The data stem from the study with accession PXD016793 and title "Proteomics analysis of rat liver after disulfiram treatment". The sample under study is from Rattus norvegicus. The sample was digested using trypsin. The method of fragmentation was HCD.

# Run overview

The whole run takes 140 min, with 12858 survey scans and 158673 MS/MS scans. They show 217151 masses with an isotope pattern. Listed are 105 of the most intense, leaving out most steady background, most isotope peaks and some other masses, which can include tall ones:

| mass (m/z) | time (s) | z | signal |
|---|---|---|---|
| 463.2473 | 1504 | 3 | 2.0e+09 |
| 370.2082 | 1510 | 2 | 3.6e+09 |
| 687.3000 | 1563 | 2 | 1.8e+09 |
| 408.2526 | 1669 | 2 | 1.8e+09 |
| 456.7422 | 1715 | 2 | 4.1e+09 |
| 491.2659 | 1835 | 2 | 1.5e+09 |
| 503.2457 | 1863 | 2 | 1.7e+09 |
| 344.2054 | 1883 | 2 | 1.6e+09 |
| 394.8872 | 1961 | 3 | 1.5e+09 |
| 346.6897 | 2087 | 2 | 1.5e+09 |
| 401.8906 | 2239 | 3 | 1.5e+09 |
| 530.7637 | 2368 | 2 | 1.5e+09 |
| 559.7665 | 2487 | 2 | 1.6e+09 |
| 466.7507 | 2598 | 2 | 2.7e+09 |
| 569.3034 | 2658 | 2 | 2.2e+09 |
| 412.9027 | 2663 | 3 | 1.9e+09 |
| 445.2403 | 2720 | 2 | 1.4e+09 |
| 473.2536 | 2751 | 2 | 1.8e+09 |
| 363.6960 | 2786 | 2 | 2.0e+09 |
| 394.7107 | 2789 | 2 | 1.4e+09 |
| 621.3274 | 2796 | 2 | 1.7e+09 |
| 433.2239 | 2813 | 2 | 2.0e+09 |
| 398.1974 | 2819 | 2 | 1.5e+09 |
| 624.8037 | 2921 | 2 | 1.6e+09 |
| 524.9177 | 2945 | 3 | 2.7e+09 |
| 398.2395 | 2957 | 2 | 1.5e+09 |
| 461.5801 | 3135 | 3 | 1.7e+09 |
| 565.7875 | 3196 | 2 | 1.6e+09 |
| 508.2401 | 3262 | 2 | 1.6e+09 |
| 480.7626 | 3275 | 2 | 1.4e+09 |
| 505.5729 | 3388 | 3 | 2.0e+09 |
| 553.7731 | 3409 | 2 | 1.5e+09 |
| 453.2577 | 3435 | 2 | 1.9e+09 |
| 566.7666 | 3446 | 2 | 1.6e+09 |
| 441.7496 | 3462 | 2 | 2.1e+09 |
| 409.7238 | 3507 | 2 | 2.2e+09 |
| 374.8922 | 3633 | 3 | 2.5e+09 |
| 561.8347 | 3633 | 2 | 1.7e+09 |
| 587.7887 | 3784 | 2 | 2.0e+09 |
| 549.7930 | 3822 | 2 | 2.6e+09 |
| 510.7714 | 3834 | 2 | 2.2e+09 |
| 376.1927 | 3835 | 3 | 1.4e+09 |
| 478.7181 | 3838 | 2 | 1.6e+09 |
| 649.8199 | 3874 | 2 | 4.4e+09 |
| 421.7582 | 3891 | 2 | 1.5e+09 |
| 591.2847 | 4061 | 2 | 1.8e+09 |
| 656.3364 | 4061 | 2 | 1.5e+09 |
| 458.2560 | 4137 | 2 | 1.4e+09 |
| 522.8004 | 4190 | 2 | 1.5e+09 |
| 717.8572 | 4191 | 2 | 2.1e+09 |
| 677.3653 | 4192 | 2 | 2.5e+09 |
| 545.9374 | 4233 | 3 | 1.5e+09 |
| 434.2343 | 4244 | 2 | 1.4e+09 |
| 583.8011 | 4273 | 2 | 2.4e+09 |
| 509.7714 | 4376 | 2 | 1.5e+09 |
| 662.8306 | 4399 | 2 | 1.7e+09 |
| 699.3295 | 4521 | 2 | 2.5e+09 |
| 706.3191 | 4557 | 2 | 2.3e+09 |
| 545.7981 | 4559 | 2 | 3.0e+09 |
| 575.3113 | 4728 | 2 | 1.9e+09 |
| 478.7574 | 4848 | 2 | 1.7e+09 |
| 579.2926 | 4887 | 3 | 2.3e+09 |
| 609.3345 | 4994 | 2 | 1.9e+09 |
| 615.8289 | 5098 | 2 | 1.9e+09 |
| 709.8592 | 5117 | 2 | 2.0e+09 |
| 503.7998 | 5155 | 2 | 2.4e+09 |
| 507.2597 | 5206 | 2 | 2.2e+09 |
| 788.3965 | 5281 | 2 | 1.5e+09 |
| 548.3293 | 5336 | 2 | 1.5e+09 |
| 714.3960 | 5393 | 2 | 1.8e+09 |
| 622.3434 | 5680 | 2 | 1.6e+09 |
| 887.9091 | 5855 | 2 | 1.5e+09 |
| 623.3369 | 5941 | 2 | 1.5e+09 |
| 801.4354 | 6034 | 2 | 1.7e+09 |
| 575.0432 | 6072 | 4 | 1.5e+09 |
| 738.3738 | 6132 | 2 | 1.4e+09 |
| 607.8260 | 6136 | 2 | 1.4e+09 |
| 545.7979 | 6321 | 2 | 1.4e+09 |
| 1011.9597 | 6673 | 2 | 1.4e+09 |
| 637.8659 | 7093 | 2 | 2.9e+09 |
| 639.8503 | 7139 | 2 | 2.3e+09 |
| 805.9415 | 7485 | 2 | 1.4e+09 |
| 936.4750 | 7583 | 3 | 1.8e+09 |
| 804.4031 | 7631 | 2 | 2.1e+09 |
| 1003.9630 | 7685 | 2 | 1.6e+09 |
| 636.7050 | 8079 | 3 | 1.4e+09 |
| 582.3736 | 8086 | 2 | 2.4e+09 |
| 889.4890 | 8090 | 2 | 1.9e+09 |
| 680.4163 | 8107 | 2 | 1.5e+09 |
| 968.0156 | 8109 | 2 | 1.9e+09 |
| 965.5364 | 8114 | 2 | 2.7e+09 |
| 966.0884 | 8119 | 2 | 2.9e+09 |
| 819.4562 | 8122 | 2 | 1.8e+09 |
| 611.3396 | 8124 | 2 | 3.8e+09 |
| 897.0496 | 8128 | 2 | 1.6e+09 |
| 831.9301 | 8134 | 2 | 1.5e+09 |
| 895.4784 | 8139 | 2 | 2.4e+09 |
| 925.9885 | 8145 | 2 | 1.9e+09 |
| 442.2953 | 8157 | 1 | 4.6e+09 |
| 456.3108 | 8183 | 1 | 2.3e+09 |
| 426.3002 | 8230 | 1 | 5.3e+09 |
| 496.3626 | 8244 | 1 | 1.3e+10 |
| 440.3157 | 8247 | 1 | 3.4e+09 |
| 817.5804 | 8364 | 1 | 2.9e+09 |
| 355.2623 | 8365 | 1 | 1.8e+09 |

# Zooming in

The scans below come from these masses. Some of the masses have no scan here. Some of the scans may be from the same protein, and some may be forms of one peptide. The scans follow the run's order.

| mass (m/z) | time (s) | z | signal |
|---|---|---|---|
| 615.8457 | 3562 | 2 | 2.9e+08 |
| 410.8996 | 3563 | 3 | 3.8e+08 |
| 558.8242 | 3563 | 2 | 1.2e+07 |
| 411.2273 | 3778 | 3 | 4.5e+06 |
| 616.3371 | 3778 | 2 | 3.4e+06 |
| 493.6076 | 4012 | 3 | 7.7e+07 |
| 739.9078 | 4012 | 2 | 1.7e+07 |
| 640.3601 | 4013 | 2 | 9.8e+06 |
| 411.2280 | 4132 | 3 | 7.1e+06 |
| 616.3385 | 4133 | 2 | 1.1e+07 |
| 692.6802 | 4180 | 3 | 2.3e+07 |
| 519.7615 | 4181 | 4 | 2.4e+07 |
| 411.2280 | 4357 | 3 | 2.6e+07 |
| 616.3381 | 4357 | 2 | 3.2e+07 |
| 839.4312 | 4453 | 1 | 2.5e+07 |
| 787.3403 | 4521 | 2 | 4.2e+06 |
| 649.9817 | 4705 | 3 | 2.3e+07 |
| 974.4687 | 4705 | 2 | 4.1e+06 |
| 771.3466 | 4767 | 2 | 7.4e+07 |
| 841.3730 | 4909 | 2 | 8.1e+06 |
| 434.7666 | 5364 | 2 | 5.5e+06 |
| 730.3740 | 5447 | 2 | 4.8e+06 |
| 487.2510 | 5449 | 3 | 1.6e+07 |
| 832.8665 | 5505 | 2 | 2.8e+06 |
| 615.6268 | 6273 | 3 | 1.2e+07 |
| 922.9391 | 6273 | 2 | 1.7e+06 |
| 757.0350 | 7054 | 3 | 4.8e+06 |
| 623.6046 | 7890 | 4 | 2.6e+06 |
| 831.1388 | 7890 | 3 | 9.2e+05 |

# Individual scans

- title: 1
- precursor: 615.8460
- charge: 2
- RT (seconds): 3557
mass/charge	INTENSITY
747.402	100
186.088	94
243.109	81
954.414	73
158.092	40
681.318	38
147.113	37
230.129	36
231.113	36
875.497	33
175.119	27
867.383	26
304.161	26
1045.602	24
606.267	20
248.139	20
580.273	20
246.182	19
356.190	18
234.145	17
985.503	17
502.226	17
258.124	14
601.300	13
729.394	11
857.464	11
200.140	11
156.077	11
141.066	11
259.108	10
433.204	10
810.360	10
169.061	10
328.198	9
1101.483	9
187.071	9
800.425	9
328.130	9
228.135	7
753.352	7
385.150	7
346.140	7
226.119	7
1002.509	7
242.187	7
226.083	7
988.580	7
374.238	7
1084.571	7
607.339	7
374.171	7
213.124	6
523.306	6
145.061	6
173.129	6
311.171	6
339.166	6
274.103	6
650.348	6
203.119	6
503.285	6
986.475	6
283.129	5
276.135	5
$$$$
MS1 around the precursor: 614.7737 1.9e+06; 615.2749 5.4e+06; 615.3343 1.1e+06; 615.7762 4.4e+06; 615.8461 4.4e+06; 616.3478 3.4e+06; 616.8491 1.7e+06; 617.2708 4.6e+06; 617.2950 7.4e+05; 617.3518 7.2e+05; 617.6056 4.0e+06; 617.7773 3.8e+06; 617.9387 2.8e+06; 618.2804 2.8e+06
Assignments: y1 = 147.113 | a2 = 158.092 | b2-17 = 169.061 | b2 = 186.088 | QV-28 internal = 200.140 | b3-17 = 226.083 | QV internal = 228.135 | LK internal = 242.187 | b3 = 243.109 | y2 = 246.182 | a4 = 328.198 | b4-17 = 339.166 | b4 = 356.190 | PFE internal = 374.171 | y3 = 374.238 | PFEQ internal = 502.226 | y4 = 503.285 | y9^2 = 523.306 | PFEQV internal = 601.300 | precursor-17^2 = 607.339 | y5 = 650.348 | y6-18 = 729.394 | y6 = 747.402 | b8 = 857.464 | y7 = 875.497 | b9 = 985.503 | y8 = 988.580 | y9 = 1045.602 | b10 = 1084.571
Peptide: NAGLKPFEQVK, 99%
From: Long-chain-fatty-acid--CoA ligase 1 (Acsl1, P18163)

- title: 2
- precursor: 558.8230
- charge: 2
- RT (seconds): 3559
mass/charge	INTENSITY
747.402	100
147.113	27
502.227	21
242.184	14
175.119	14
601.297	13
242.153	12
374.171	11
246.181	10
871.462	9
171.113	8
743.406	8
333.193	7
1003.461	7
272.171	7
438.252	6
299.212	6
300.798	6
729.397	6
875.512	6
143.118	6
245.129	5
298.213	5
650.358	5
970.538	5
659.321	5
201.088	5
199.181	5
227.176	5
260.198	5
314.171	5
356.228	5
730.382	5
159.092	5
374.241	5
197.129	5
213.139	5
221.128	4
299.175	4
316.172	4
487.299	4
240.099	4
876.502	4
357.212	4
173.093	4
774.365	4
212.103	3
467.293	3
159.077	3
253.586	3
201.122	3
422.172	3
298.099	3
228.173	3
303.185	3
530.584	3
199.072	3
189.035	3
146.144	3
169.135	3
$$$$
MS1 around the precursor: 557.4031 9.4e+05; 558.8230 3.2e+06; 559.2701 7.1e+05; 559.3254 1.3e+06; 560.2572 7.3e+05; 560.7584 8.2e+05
Relative to scan 1, the neutral mass is about 114.05 Da lighter. The two peak together, so the shorter may have broken off the longer in the ion source. The peaks in common include that scan's y1, y2, y3, y5, y6 and y7. Moved by the same mass: scan 1's b8 to 743.406 (b7 here), b9 to 871.462 (b8 here), b10 to 970.538 (b9 here).
Assignments: GL-28 internal = 143.118 | y1 = 147.113 | GL internal = 171.113 | y2-18 = 228.173 | b3 = 242.153 | LK internal = 242.184 | PF internal = 245.129 | y2 = 246.181 | b6-17^2 = 299.175 | y3-18 = 356.228 | y3-17 = 357.212 | PFE internal = 374.171 | y3 = 374.241 | y7^2 = 438.252 | b5 = 467.293 | PFEQ internal = 502.227 | PFEQV internal = 601.297 | y5 = 650.358 | y6-18 = 729.397 | y6-17 = 730.382 | b7 = 743.406 | y6 = 747.402 | b8 = 871.462 | y7 = 875.512 | b9 = 970.538
Peptide: AGLKPFEQVK, 99%
From: Long-chain-fatty-acid--CoA ligase 1 (Acsl1, P18163)

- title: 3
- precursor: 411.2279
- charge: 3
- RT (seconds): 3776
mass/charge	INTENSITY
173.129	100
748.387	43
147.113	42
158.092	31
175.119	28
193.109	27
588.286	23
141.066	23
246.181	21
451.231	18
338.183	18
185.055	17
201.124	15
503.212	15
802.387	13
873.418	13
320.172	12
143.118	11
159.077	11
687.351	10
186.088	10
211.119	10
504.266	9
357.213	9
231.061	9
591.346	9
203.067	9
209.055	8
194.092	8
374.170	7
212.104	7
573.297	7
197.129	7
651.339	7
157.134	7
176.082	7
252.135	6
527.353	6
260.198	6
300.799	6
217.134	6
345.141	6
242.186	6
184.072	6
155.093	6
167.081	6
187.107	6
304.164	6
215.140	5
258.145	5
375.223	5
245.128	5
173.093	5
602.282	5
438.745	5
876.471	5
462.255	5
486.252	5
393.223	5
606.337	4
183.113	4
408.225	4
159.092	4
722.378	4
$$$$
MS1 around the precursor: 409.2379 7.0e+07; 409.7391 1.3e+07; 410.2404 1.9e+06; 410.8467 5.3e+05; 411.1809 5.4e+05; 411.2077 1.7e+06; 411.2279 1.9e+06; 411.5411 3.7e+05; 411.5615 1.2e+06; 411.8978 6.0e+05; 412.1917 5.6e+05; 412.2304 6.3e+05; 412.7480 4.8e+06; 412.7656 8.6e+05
Against scan 1, the neutral mass is about 0.98 Da heavier. The peaks in common include that scan's b2, y1 and y2. Moved by the same mass: scan 1's y3 to 375.223, y4 to 504.266, y5 to 651.339, y6 to 748.387.
Assignments: y1 = 147.113 | a2 = 158.092 | b2 = 186.088 | y2 = 246.181 | b4-18 = 338.183 | y3-18 = 357.213 | PFE internal = 374.170 | y3 = 375.223 | y7^2 = 438.745 | y4-18 = 486.252 | PFEQ(+0.98) internal = 503.212 | y4 = 504.266 | PFEQ(+0.98)V internal = 602.282 | y5 = 651.339 | y6 = 748.387
Peptide: NAGLKPFEQ(+0.98)VK, 99%
From: Long-chain-fatty-acid--CoA ligase 1 (Acsl1, P18163)

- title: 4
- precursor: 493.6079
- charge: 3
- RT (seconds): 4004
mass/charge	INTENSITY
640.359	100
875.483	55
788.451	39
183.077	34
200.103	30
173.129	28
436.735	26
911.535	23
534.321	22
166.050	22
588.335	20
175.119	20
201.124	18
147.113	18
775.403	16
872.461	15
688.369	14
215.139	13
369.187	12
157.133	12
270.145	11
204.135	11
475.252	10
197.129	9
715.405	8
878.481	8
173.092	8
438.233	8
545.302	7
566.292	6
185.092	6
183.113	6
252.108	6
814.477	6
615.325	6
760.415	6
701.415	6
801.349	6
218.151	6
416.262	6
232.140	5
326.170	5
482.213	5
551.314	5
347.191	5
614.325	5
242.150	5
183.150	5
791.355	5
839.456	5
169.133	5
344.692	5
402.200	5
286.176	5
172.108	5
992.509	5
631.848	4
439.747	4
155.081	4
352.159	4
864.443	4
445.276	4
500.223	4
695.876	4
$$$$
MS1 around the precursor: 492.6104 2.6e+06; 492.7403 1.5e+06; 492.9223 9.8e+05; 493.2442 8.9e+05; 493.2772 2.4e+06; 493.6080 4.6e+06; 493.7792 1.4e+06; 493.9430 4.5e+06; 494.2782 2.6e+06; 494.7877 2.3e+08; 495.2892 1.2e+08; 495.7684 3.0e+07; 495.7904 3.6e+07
Assignments: a2 = 172.108 | y1 = 175.119 | b2-17 = 183.077 | b2 = 200.103 | PDR internal = 369.187 | y3 = 416.262 | y9^2 = 534.321 | y4 = 545.302 | y11-17^2 = 631.848 | y11^2 = 640.359 | y12-17^2 = 695.876 | y6 = 715.405 | y7 = 814.477 | y8 = 911.535
Peptide: AQPDRPVGLEQLR, 99%
From: Acireductone dioxygenase (Adi1, Q562C9)

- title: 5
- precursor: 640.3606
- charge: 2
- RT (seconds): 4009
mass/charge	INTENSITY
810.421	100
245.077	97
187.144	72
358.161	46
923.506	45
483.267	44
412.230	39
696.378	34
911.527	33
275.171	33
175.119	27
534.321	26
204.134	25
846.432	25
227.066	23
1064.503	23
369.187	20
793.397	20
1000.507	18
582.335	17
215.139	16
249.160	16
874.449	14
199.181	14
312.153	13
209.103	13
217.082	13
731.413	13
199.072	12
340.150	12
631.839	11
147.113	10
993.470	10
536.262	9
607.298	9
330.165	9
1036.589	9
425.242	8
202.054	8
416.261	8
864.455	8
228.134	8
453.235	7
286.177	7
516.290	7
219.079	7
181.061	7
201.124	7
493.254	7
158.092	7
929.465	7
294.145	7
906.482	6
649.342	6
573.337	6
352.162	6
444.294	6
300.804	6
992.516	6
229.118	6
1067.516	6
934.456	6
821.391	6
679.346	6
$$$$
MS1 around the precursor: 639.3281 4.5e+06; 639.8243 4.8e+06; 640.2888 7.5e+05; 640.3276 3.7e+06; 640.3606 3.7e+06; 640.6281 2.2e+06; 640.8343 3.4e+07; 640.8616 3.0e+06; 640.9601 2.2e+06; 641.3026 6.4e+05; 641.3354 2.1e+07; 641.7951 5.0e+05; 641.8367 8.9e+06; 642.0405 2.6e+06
Compared with scan 4, the neutral mass is about 199.10 Da lighter. The two peak together, so the shorter may have broken off the longer in the ion source. The peaks in common include scan 4's y1, y3, y8 and y9^2.
Assignments: y1-17 = 158.092 | y1 = 175.119 | b3-17 = 352.162 | b3 = 369.187 | y3 = 416.261 | y9^2 = 534.321 | precursor-17^2 = 631.839 | b8 = 864.455 | y8 = 911.527 | b9 = 992.516
Peptide: PDRPVGLEQLR, 99%
From: Acireductone dioxygenase (Adi1, Q562C9)

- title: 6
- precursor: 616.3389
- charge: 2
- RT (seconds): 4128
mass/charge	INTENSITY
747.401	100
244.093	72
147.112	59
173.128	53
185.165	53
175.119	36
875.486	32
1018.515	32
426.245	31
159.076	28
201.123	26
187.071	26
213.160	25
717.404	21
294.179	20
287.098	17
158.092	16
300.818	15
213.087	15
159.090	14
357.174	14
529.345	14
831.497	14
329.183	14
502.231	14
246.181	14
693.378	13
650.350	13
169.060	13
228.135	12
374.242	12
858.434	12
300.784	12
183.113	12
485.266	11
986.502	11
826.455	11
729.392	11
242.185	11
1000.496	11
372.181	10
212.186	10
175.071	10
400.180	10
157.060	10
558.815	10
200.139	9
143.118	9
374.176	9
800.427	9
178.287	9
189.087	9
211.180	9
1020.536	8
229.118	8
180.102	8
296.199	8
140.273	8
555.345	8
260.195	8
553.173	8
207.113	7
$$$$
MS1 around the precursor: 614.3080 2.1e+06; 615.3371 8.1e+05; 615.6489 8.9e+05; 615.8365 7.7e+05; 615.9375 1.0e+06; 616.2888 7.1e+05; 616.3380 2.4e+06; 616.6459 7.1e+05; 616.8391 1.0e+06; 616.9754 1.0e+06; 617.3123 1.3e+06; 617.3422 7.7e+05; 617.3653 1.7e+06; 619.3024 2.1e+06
Compared with scan 1, this peptide measures about 0.99 Da heavier. Recurring here: that scan's y1, y2, y3, y5, y6 and y7. Shifted by that mass: that scan's b2 to 187.071, b3 to 244.093, b4 to 357.174, b8 to 858.434, b9 to 986.502.
Assignments: y1 = 147.112 | a2 = 159.076 | b2-18 = 169.060 | b2 = 187.071 | b3 = 244.093 | y2 = 246.181 | a4 = 329.183 | b4 = 357.174 | y3 = 374.242 | b5 = 485.266 | PFEQ internal = 502.231 | y10^2 = 558.815 | y5 = 650.350 | b7 = 729.392 | y6 = 747.401 | b8 = 858.434 | y7 = 875.486 | b9 = 986.502
Peptide: N(+0.98)AGLKPFEQVK, 99%
From: Long-chain-fatty-acid--CoA ligase 1 (Acsl1, P18163)

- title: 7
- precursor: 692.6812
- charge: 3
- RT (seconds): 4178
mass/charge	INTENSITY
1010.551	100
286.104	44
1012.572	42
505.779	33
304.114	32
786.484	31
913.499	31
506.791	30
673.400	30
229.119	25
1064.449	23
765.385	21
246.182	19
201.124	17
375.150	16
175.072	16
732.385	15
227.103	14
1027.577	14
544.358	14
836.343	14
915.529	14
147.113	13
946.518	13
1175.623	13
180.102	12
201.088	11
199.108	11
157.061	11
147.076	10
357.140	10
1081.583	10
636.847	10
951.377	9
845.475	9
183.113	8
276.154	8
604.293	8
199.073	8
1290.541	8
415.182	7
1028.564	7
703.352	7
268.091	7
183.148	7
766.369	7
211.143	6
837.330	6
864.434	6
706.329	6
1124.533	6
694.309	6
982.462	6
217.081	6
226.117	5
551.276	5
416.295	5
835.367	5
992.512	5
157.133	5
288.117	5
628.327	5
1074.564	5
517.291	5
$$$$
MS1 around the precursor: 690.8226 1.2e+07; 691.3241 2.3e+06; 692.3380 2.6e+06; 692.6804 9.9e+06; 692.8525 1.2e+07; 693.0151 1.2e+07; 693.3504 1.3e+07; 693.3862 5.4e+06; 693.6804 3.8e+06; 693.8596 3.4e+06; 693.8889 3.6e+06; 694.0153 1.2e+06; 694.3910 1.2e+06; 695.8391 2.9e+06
Assignments: y1 = 147.113 | a2 = 201.124 | b2 = 229.119 | b4 = 415.182 | y3 = 416.295 | y8^2 = 506.791 | y4 = 544.358 | y5 = 673.400 | b6 = 706.329 | y6 = 786.484 | b7 = 835.367 | y7 = 915.529 | y8 = 1012.572 | b9 = 1064.449 | b11 = 1290.541
Peptide: LDADKYENDPELEQIRK, 99%
From: Acireductone dioxygenase (Adi1, Q562C9)

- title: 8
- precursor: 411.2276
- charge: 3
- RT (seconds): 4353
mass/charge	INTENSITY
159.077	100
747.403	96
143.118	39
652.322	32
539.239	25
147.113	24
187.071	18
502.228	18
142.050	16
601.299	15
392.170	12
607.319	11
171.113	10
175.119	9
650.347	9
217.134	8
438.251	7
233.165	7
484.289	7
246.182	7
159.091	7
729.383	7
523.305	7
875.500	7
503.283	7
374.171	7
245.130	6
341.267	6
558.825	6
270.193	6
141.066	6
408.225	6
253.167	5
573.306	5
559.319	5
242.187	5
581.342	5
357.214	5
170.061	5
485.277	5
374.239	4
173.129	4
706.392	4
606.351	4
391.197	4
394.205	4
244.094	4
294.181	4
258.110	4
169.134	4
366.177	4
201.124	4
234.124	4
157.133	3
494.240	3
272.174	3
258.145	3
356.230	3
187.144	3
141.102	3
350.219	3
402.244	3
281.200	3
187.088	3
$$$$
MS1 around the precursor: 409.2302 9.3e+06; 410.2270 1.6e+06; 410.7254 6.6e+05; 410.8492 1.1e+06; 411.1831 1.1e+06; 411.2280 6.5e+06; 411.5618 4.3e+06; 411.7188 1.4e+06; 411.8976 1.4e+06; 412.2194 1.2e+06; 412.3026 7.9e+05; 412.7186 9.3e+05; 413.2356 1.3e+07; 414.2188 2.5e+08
The same neutral mass as scan 6, at another charge, but 4 min later. Shared peaks include scan 6's b7, y1, y2, y3, y5, y6, y7 and y10^2.
Assignments: GL-28 internal = 143.118 | y1 = 147.113 | a2 = 159.077 | GL internal = 171.113 | b2 = 187.071 | PF-28 internal = 217.134 | LK internal = 242.187 | b3 = 244.094 | PF internal = 245.130 | y2 = 246.182 | EQ internal = 258.110 | y3-18 = 356.230 | y3-17 = 357.214 | PFE internal = 374.171 | y3 = 374.239 | y7^2 = 438.251 | b5 = 485.277 | PFEQ internal = 502.228 | y4 = 503.283 | y9^2 = 523.305 | y10^2 = 558.825 | PFEQV internal = 601.299 | y5 = 650.347 | b7 = 729.383 | y6 = 747.403 | y7 = 875.500
Peptide: N(+0.98)AGLKPFEQVK, 98%
From: Long-chain-fatty-acid--CoA ligase 1 (Acsl1, P18163)

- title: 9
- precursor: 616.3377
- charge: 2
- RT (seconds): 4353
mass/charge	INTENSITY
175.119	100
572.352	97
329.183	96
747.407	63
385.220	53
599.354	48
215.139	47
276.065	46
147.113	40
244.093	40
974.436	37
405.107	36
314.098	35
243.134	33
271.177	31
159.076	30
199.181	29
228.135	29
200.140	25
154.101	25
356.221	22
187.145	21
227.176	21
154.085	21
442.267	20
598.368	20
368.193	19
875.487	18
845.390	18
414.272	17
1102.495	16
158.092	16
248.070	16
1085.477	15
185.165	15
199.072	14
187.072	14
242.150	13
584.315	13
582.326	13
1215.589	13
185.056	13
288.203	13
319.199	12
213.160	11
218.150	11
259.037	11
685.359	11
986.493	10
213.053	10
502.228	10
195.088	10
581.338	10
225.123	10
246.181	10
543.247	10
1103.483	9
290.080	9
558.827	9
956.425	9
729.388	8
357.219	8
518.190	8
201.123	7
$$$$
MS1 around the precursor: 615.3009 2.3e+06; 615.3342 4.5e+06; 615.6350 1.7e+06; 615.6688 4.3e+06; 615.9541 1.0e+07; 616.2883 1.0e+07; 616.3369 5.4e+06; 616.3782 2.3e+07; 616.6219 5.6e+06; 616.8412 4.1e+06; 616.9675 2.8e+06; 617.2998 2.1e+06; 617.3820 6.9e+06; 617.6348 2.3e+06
The same neutral mass as scan 8, in a different charge state and at about the same time. Recurring here: that scan's b2, b3, b7, y1, y2, y6, y7 and y10^2.
Assignments: y1 = 147.113 | a2 = 159.076 | b2 = 187.072 | b3 = 244.093 | y2 = 246.181 | y3-17 = 357.219 | y10^2 = 558.827 | b6 = 582.326 | b7 = 729.388 | y6 = 747.407 | y7 = 875.487 | b9 = 986.493
Peptide: N(+0.98)AGLKPFEQVK, 99%
From: Long-chain-fatty-acid--CoA ligase 1 (Acsl1, P18163)

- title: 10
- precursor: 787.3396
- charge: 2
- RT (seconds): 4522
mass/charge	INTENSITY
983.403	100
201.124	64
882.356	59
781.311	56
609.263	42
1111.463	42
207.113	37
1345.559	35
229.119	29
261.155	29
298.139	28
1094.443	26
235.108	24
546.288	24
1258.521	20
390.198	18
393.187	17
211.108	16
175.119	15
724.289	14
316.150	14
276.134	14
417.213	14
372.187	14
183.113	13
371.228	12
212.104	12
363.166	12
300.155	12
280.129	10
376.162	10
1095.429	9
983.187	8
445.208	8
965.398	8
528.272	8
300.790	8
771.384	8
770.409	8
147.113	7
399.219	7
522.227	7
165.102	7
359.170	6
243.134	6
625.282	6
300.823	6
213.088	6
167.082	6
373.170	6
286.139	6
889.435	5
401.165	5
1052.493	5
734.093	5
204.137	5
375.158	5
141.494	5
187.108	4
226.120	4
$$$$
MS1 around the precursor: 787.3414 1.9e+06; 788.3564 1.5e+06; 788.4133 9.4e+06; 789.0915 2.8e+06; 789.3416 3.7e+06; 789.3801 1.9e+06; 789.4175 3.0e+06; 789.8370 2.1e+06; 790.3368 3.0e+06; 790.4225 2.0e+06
Assignments: y1 = 175.119 | VS internal = 187.108 | a2 = 201.124 | SF-28 internal = 207.113 | b2-18 = 211.108 | b2 = 229.119 | SF internal = 235.108 | FQ internal = 276.134 | b3-18 = 298.139 | b3 = 316.150 | SFQ internal = 363.166 | y2-17 = 376.162 | y2 = 393.187 | b4-18 = 445.208 | y3 = 522.227 | y4 = 609.263 | y5 = 724.289 | y6 = 781.311 | y7 = 882.356 | y8-18 = 965.398 | y8 = 983.403 | y9-17 = 1094.443 | y9 = 1111.463 | y10 = 1258.521 | y11 = 1345.559
Peptide: EVSFQTTGDSEW(+31.99)R, 90%
From: Complement component 1 Q subcomponent-binding protein, mitochondrial (C1qbp, O35796)

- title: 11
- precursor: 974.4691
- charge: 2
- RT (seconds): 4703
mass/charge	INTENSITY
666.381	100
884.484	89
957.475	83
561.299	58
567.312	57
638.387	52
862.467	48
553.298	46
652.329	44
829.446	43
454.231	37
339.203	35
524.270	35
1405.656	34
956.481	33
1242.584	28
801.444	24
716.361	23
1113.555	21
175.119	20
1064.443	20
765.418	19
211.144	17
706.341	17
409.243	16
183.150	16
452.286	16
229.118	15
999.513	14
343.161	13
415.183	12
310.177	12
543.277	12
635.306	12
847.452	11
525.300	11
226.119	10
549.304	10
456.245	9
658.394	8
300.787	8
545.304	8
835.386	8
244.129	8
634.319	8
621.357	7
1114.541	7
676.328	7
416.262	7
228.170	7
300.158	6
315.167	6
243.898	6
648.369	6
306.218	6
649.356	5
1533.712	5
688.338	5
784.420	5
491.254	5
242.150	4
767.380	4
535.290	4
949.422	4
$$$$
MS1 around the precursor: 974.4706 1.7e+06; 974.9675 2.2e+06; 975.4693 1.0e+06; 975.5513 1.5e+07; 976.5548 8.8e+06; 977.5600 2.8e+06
Compared with scan 7, the neutral mass is about 128.10 Da lighter. Recurring here: scan 7's b2, b4, b6 and b7. Moved by the same mass: that scan's y4 to 416.262 (y3 here), y5 to 545.304 (y4 here), y6 to 658.394 (y5 here), y8 to 884.484 (y7 here).
Assignments: y1 = 175.119 | b2 = 229.118 | b3 = 300.158 | ADK internal = 315.167 | b4 = 415.183 | y3 = 416.262 | y8-18^2 = 491.254 | b5 = 543.277 | y4 = 545.304 | y5 = 658.394 | b6 = 706.341 | y12^2 = 767.380 | b7 = 835.386 | y7 = 884.484 | b8 = 949.422 | y8 = 999.513 | y9 = 1113.555 | y11 = 1405.656
Peptide: LDADKYENDPELEQIR, 99%
From: Acireductone dioxygenase (Adi1, Q562C9)

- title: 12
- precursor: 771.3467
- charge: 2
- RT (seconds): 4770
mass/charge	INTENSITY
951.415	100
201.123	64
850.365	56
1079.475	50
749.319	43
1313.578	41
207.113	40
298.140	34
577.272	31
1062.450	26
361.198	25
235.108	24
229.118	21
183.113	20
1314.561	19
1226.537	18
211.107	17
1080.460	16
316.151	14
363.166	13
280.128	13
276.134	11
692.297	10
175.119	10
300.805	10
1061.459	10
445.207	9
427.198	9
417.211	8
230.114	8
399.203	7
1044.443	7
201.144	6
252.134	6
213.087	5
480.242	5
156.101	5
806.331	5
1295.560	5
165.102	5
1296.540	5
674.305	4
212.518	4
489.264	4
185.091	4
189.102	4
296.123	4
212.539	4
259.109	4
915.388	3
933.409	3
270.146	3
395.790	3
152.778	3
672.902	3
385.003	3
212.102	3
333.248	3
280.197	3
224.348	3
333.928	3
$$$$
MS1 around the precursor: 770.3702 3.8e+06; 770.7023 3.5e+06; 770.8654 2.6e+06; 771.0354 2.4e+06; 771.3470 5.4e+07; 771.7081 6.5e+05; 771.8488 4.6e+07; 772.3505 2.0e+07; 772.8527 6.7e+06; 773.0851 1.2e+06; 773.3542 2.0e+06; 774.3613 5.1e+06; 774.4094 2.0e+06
Compared with scan 10, this peptide measures about 31.99 Da lighter. The peaks in common include scan 10's b2, b3 and y1. Shifted by that mass: that scan's y2 to 361.198, y4 to 577.272, y5 to 692.297, y6 to 749.319, y7 to 850.365.
Assignments: y1 = 175.119 | a2 = 201.123 | SF-28 internal = 207.113 | b2-18 = 211.107 | QT-18 internal = 212.102 | b2 = 229.118 | QT internal = 230.114 | SF internal = 235.108 | FQ internal = 276.134 | b3-18 = 298.140 | b3 = 316.151 | y2 = 361.198 | SFQ internal = 363.166 | b4-18 = 445.207 | y4 = 577.272 | b6-18 = 674.305 | y5 = 692.297 | y6 = 749.319 | y7 = 850.365 | y8-18 = 933.409 | y8 = 951.415 | y9-18 = 1061.459 | y9-17 = 1062.450 | y9 = 1079.475 | y10 = 1226.537 | y11-18 = 1295.560 | y11-17 = 1296.540 | y11 = 1313.578
Peptide: EVSFQTTGDSEWR, 99%
From: Complement component 1 Q subcomponent-binding protein, mitochondrial (C1qbp, O35796)

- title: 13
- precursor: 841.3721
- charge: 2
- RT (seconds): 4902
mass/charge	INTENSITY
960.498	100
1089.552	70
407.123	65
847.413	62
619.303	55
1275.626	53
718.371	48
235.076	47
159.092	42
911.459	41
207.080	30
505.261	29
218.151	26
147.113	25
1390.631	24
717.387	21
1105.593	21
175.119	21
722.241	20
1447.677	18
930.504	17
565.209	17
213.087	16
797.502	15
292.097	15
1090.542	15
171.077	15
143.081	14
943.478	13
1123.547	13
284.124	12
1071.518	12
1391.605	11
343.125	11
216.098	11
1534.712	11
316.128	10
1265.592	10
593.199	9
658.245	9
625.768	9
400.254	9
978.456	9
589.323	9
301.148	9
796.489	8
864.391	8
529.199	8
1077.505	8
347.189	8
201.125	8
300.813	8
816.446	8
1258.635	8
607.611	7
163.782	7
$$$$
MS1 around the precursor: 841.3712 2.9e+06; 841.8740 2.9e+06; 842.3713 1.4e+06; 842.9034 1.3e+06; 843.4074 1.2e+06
Assignments: y1 = 147.113 | imm W = 159.092 | b2-64 = 171.077 | y2-17 = 201.125 | a2 = 207.080 | y2 = 218.151 | b2 = 235.076 | b3 = 292.097 | WE internal = 316.128 | b4-64 = 343.125 | y3 = 347.189 | b4 = 407.123 | y5 = 505.261 | b5-64 = 529.199 | a5 = 565.209 | b5 = 593.199 | y6 = 619.303 | b6-64 = 658.245 | y7 = 718.371 | b6 = 722.241 | y8 = 847.413 | y9-17 = 943.478 | y9 = 960.498 | y10-18 = 1071.518 | y10 = 1089.552 | y11 = 1275.626 | y12 = 1390.631 | y13 = 1447.677 | y14 = 1534.712
Peptide: M(+15.99)SGDWELEVNGTEAK, 99%
From: Complement component 1 Q subcomponent-binding protein, mitochondrial (C1qbp, O35796)

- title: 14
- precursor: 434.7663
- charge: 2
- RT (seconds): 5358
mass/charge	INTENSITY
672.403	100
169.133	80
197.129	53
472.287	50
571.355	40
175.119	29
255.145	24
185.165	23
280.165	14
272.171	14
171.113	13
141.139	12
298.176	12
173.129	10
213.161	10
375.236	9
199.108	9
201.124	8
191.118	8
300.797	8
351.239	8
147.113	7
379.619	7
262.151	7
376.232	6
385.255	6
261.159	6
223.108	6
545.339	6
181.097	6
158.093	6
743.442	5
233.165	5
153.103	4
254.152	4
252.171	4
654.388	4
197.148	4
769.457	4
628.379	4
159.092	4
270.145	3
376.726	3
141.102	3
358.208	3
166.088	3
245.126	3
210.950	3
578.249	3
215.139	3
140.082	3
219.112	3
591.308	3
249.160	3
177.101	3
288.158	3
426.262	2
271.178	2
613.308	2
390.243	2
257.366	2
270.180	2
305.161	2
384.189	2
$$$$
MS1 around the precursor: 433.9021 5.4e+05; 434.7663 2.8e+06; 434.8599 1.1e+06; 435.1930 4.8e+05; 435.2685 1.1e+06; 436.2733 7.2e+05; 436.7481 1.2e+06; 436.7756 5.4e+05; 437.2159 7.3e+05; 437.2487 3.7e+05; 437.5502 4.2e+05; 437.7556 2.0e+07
Assignments: y1-17 = 158.093 | a2 = 169.133 | LS-28 internal = 173.129 | y1 = 175.119 | b2 = 197.129 | LS internal = 201.124 | y2-17 = 245.126 | y2 = 262.151 | y5^2 = 280.165 | PLS internal = 298.176 | y3-17 = 358.208 | y3 = 375.236 | y4 = 472.287 | y6-18 = 654.388 | y6 = 672.403 | y7 = 769.457
Peptide: VPLSPISR, 99%
From: Acyl carrier protein (ENSRNOG00000070521, A0A8I6A0J6)

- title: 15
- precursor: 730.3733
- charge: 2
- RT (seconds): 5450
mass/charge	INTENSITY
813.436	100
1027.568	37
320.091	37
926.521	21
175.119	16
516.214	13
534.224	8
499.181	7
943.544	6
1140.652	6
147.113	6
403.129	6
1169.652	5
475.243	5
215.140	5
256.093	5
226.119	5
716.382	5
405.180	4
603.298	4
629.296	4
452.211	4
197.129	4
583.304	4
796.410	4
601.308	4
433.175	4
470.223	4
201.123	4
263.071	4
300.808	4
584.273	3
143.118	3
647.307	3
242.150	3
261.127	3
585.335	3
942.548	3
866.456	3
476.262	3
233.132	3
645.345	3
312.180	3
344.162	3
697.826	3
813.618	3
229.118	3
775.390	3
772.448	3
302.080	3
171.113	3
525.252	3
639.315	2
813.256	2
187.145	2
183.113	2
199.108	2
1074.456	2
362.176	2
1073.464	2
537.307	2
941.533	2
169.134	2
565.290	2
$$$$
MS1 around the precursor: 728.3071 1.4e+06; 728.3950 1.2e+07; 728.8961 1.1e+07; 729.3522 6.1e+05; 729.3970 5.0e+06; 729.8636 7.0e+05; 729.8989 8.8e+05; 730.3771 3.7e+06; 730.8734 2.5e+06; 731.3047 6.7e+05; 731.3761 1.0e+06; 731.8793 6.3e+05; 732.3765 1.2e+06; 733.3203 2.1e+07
Assignments: GI-28 internal = 143.118 | GI internal = 171.113 | y1 = 175.119 | IT-28 internal = 187.145 | IT-18 internal = 197.129 | IT internal = 215.140 | PAG internal = 226.119 | M(+15.99)I-28 internal = 233.132 | AGI internal = 242.150 | b3-64 = 256.093 | M(+15.99)I internal = 261.127 | DM(+15.99) internal = 263.071 | b3-18 = 302.080 | y2 = 312.180 | b3 = 320.091 | M(+15.99)IT-18 internal = 344.162 | M(+15.99)IT internal = 362.176 | a4 = 405.180 | b4 = 433.175 | b5-64 = 470.223 | y3 = 475.243 | b5-18 = 516.214 | b5 = 534.224 | b6-64 = 583.304 | b6-18 = 629.296 | y5 = 645.345 | b6 = 647.307 | y6 = 716.382 | y7-17 = 796.410 | y7 = 813.436 | y8 = 926.521 | y9 = 1027.568 | y10 = 1140.652
Peptide: GDM(+15.99)ITLPAGIYHR, 99%
From: Acireductone dioxygenase (Adi1, Q562C9)

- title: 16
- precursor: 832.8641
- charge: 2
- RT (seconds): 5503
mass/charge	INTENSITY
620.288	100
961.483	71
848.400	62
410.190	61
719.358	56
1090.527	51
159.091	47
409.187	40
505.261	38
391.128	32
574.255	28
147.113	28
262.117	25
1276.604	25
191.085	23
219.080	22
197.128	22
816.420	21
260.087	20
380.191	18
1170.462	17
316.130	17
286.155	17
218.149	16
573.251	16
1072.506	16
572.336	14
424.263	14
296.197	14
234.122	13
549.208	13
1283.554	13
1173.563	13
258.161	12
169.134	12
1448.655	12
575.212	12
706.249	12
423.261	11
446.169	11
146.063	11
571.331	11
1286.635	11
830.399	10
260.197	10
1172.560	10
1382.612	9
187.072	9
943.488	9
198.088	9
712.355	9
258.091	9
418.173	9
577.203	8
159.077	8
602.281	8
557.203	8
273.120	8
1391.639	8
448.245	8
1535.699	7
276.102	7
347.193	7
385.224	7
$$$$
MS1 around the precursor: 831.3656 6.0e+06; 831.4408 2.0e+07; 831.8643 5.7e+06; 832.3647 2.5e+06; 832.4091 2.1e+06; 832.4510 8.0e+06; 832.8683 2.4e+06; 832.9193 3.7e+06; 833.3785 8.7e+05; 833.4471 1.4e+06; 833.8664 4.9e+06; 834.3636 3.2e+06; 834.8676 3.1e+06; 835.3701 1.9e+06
Assignments: y1 = 147.113 | imm W = 159.091 | a2 = 191.085 | y2 = 218.149 | b2 = 219.080 | b3-18 = 258.091 | SGD internal = 260.087 | b3 = 276.102 | y3 = 347.193 | b4 = 391.128 | y4 = 448.245 | y5 = 505.261 | W(+15.99)ELE internal = 574.255 | y6 = 602.281 | y8 = 830.399 | y9 = 943.488 | y10 = 1072.506
Peptide: MSGDW(+15.99)ELEVN(-17.03)GTEAK, 40%
From: Complement component 1 Q subcomponent-binding protein, mitochondrial (C1qbp, O35796), if the peptide is right

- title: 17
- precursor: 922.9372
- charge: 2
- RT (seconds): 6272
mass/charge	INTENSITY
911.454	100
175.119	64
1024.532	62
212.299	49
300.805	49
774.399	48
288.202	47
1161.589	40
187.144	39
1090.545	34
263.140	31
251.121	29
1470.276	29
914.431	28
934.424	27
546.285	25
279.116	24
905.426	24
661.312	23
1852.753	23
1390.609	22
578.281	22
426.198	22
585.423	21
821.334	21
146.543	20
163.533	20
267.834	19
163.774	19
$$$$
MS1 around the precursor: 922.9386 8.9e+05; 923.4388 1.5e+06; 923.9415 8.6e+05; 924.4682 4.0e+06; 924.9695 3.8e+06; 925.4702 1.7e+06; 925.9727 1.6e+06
Assignments: y1 = 175.119 | a2 = 251.121 | b2 = 279.116 | y2 = 288.202 | y4 = 546.285 | y5 = 661.312 | y6 = 774.399 | b6 = 821.334 | y7 = 911.454 | precursor-17^2 = 914.431 | b7 = 934.424 | y8 = 1024.532 | y9 = 1161.589
Peptide: MFFEEHLHLDEEIR, 99%
From: Acireductone dioxygenase (Adi1, Q562C9)

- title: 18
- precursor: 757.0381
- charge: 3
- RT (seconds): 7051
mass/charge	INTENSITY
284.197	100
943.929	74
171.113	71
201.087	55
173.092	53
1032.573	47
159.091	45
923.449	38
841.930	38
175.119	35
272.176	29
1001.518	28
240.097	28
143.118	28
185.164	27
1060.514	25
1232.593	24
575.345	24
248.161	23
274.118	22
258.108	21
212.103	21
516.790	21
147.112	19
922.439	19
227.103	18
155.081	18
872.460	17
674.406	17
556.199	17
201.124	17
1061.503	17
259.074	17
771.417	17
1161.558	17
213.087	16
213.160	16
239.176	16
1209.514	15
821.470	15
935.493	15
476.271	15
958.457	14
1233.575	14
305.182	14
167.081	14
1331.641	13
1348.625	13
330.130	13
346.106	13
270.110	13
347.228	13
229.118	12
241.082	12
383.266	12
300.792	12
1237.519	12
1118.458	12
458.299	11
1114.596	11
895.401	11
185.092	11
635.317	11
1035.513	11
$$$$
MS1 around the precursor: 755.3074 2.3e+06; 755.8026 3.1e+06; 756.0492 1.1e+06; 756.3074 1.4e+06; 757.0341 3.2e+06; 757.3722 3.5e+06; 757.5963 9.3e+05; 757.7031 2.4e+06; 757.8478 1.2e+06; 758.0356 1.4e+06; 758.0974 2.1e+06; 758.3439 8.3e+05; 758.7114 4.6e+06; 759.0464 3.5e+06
Assignments: y1 = 147.112 | a2 = 173.092 | b2 = 201.087 | y2 = 248.161 | b3 = 330.130 | y3 = 347.228 | y4 = 476.271 | y9^2 = 516.790 | y5 = 575.345 | y6 = 674.406 | y7 = 821.470 | y15^2 = 841.930 | y9 = 1032.573 | b10-18 = 1118.458 | b11 = 1237.519
Peptide: AEEQEPELTSTPNFVVEVTK + a sodium ion in place of a proton (+21.982 Da) (site open), 90%
From: Complement component 1 Q subcomponent-binding protein, mitochondrial (C1qbp, O35796)

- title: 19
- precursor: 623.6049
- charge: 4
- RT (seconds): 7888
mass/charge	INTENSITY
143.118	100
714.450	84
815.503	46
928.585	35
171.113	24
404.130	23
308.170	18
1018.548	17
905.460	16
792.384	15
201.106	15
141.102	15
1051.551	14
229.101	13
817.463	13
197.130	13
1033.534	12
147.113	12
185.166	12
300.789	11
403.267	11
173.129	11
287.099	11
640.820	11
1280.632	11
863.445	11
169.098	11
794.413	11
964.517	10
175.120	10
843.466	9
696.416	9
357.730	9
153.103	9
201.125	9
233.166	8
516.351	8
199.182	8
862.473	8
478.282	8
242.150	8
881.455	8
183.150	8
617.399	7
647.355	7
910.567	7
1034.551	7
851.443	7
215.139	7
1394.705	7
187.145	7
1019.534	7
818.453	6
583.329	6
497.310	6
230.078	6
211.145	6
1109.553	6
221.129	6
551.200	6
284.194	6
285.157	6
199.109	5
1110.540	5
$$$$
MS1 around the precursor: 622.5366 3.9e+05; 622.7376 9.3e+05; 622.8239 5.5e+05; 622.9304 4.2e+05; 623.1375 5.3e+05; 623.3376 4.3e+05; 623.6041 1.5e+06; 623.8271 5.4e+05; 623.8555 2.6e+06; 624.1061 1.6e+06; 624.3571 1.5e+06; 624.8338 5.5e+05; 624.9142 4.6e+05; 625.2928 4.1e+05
Assignments: a2 = 143.118 | y1 = 147.113 | b2-18 = 153.103 | b2 = 171.113 | LT-28 internal = 187.145 | LT-18 internal = 197.130 | TP internal = 199.109 | y2-17 = 201.125 | LT internal = 215.139 | DN internal = 230.078 | b3 = 242.150 | NGL internal = 285.157 | DNG internal = 287.099 | AVH internal = 308.170 | y6^2 = 357.730 | y3 = 403.267 | b5 = 478.282 | PTLK(+57.02) internal = 497.310 | y4 = 516.351 | y5 = 617.399 | y6 = 714.450 | y7 = 815.503 | b8 = 817.463 | y8-18 = 910.567 | y8 = 928.585 | b9 = 964.517 | b10-18 = 1033.534 | b10 = 1051.551
Peptide: GIAVHPELFSIDNGLLTPTLK(+57.02)AK, 75%
From: Long-chain-fatty-acid--CoA ligase 1 (Acsl1, P18163), if the peptide is right

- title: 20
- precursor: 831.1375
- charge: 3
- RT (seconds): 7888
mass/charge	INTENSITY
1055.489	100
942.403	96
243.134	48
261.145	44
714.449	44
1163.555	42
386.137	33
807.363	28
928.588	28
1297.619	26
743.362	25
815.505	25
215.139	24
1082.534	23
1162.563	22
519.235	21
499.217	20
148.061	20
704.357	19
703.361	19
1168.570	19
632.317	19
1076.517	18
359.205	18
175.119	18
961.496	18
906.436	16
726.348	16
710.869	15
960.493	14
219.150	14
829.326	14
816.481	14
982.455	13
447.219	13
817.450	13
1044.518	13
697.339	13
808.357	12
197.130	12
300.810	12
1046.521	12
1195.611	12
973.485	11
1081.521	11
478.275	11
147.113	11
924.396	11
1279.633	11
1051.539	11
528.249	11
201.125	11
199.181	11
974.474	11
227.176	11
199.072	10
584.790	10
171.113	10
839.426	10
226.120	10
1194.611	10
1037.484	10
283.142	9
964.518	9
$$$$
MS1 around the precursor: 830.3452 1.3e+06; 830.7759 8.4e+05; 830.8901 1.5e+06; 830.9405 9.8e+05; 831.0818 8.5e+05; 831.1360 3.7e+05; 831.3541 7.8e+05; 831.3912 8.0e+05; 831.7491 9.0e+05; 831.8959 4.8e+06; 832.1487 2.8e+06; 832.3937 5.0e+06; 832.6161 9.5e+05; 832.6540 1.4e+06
Assignments: y1 = 147.113 | b2 = 171.113 | y2-17 = 201.125 | b5 = 478.275 | y6 = 714.449 | y7 = 815.505 | b8 = 817.450 | y8 = 928.588 | b9 = 964.518 | b10 = 1051.539
Peptide: GIAVHPELFSIDNGLLTPTLK(+57.02)AK, 35%
From: Long-chain-fatty-acid--CoA ligase 1 (Acsl1, P18163), if the peptide is right

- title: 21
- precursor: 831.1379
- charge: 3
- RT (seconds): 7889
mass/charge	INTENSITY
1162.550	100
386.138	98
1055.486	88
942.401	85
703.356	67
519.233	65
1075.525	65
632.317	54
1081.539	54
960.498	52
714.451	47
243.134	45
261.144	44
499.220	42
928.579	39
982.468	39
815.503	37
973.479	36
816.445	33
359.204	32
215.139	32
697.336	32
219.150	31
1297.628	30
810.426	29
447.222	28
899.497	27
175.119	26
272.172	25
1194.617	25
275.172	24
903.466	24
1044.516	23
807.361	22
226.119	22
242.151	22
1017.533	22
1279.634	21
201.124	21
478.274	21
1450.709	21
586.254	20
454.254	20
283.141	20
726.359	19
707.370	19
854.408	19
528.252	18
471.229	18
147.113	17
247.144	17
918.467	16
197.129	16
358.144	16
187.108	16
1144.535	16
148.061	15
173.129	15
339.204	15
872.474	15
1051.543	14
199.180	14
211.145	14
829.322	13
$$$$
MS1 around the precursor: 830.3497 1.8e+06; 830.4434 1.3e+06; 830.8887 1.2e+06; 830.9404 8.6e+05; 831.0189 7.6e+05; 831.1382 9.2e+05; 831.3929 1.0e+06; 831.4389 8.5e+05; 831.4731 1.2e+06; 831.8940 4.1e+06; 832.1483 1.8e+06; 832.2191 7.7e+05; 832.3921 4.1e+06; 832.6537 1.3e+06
Assignments: y1 = 147.113 | y2-17 = 201.124 | b3 = 242.151 | b5 = 478.274 | y6 = 714.451 | y7 = 815.503 | y8 = 928.579 | b10 = 1051.543 | b14 = 1450.709
Peptide: GIAVHPELFSIDNGLLTPTLK(+57.02)AK, 20%; alternatively GIAVHPELFSIDNGLLTPTLKAK(+57.02), 15%
Too few site-determining ions to place the modification firmly.
From: Long-chain-fatty-acid--CoA ligase 1 (Acsl1, P18163), if the peptide is right

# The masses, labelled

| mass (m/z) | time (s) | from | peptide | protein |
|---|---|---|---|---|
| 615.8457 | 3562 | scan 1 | NAGLKPFEQVK | Acsl1 |
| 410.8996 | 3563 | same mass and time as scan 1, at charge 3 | NAGLKPFEQVK | Acsl1 |
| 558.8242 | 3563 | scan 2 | AGLKPFEQVK | Acsl1 |
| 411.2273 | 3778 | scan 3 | NAGLKPFEQ(+0.98)VK | Acsl1 |
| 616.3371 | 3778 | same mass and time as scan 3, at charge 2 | NAGLKPFEQ(+0.98)VK | Acsl1 |
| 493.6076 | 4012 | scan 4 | AQPDRPVGLEQLR | Adi1 |
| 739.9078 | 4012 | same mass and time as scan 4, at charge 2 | AQPDRPVGLEQLR | Adi1 |
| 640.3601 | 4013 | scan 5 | PDRPVGLEQLR | Adi1 |
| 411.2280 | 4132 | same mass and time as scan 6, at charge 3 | N(+0.98)AGLKPFEQVK | Acsl1 |
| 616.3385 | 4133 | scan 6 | N(+0.98)AGLKPFEQVK | Acsl1 |
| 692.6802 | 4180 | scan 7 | LDADKYENDPELEQIRK | Adi1 |
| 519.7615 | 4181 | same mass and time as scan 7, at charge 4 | LDADKYENDPELEQIRK | Adi1 |
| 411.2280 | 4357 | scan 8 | N(+0.98)AGLKPFEQVK | Acsl1 |
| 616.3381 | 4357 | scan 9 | N(+0.98)AGLKPFEQVK | Acsl1 |
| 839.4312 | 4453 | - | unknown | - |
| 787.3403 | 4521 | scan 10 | EVSFQTTGDSEW(+31.99)R | C1qbp |
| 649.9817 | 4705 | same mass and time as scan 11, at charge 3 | LDADKYENDPELEQIR | Adi1 |
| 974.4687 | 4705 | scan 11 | LDADKYENDPELEQIR | Adi1 |
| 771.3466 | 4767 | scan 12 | EVSFQTTGDSEWR | C1qbp |
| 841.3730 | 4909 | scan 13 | M(+15.99)SGDWELEVNGTEAK | C1qbp |
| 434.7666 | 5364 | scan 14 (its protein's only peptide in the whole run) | VPLSPISR | Acyl carrier protein (A0A8I6A0J6) (rests on one peptide) |
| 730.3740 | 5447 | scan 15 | GDM(+15.99)ITLPAGIYHR | Adi1 |
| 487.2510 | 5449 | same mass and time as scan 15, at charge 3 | GDM(+15.99)ITLPAGIYHR | Adi1 |
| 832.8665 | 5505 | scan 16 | MSGDW(+15.99)ELEVN(-17.03)GTEAK (only a guess) | C1qbp, if the peptide is right |
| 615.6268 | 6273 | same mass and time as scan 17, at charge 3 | MFFEEHLHLDEEIR | Adi1 |
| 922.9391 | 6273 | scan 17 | MFFEEHLHLDEEIR | Adi1 |
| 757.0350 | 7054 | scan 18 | AEEQEPELTSTPNFVVEVTK with a sodium ion in place of a proton (+21.982 Da); the site is not settled | C1qbp |
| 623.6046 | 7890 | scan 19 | GIAVHPELFSIDNGLLTPTLK(+57.02)AK (uncertain) | Acsl1, if the peptide is right |
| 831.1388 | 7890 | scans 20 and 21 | GIAVHPELFSIDNGLLTPTLK(+57.02)AK (only a guess) | Acsl1, if the peptide is right |

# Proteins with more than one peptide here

- Scans 1, 2, 3, 6, 8 and 9: 2 peptides of Long-chain-fatty-acid--CoA ligase 1 (Acsl1, P18163). These scans cover residues 645-655 of its 699 residues. Scans 19, 20 and 21 may belong here too.
- Scans 4, 5, 7, 11, 15 and 17: 6 peptides of Acireductone dioxygenase (Adi1, Q562C9). These scans cover residues 20-32, 41-57, 83-96 and 122-134 of its 179 residues.
- Scans 10, 12, 13 and 18: 3 peptides of Complement component 1 Q subcomponent-binding protein, mitochondrial (C1qbp, O35796). These scans cover residues 103-117, 153-172 and 205-217 of its 279 residues. Scan 16 may belong here too.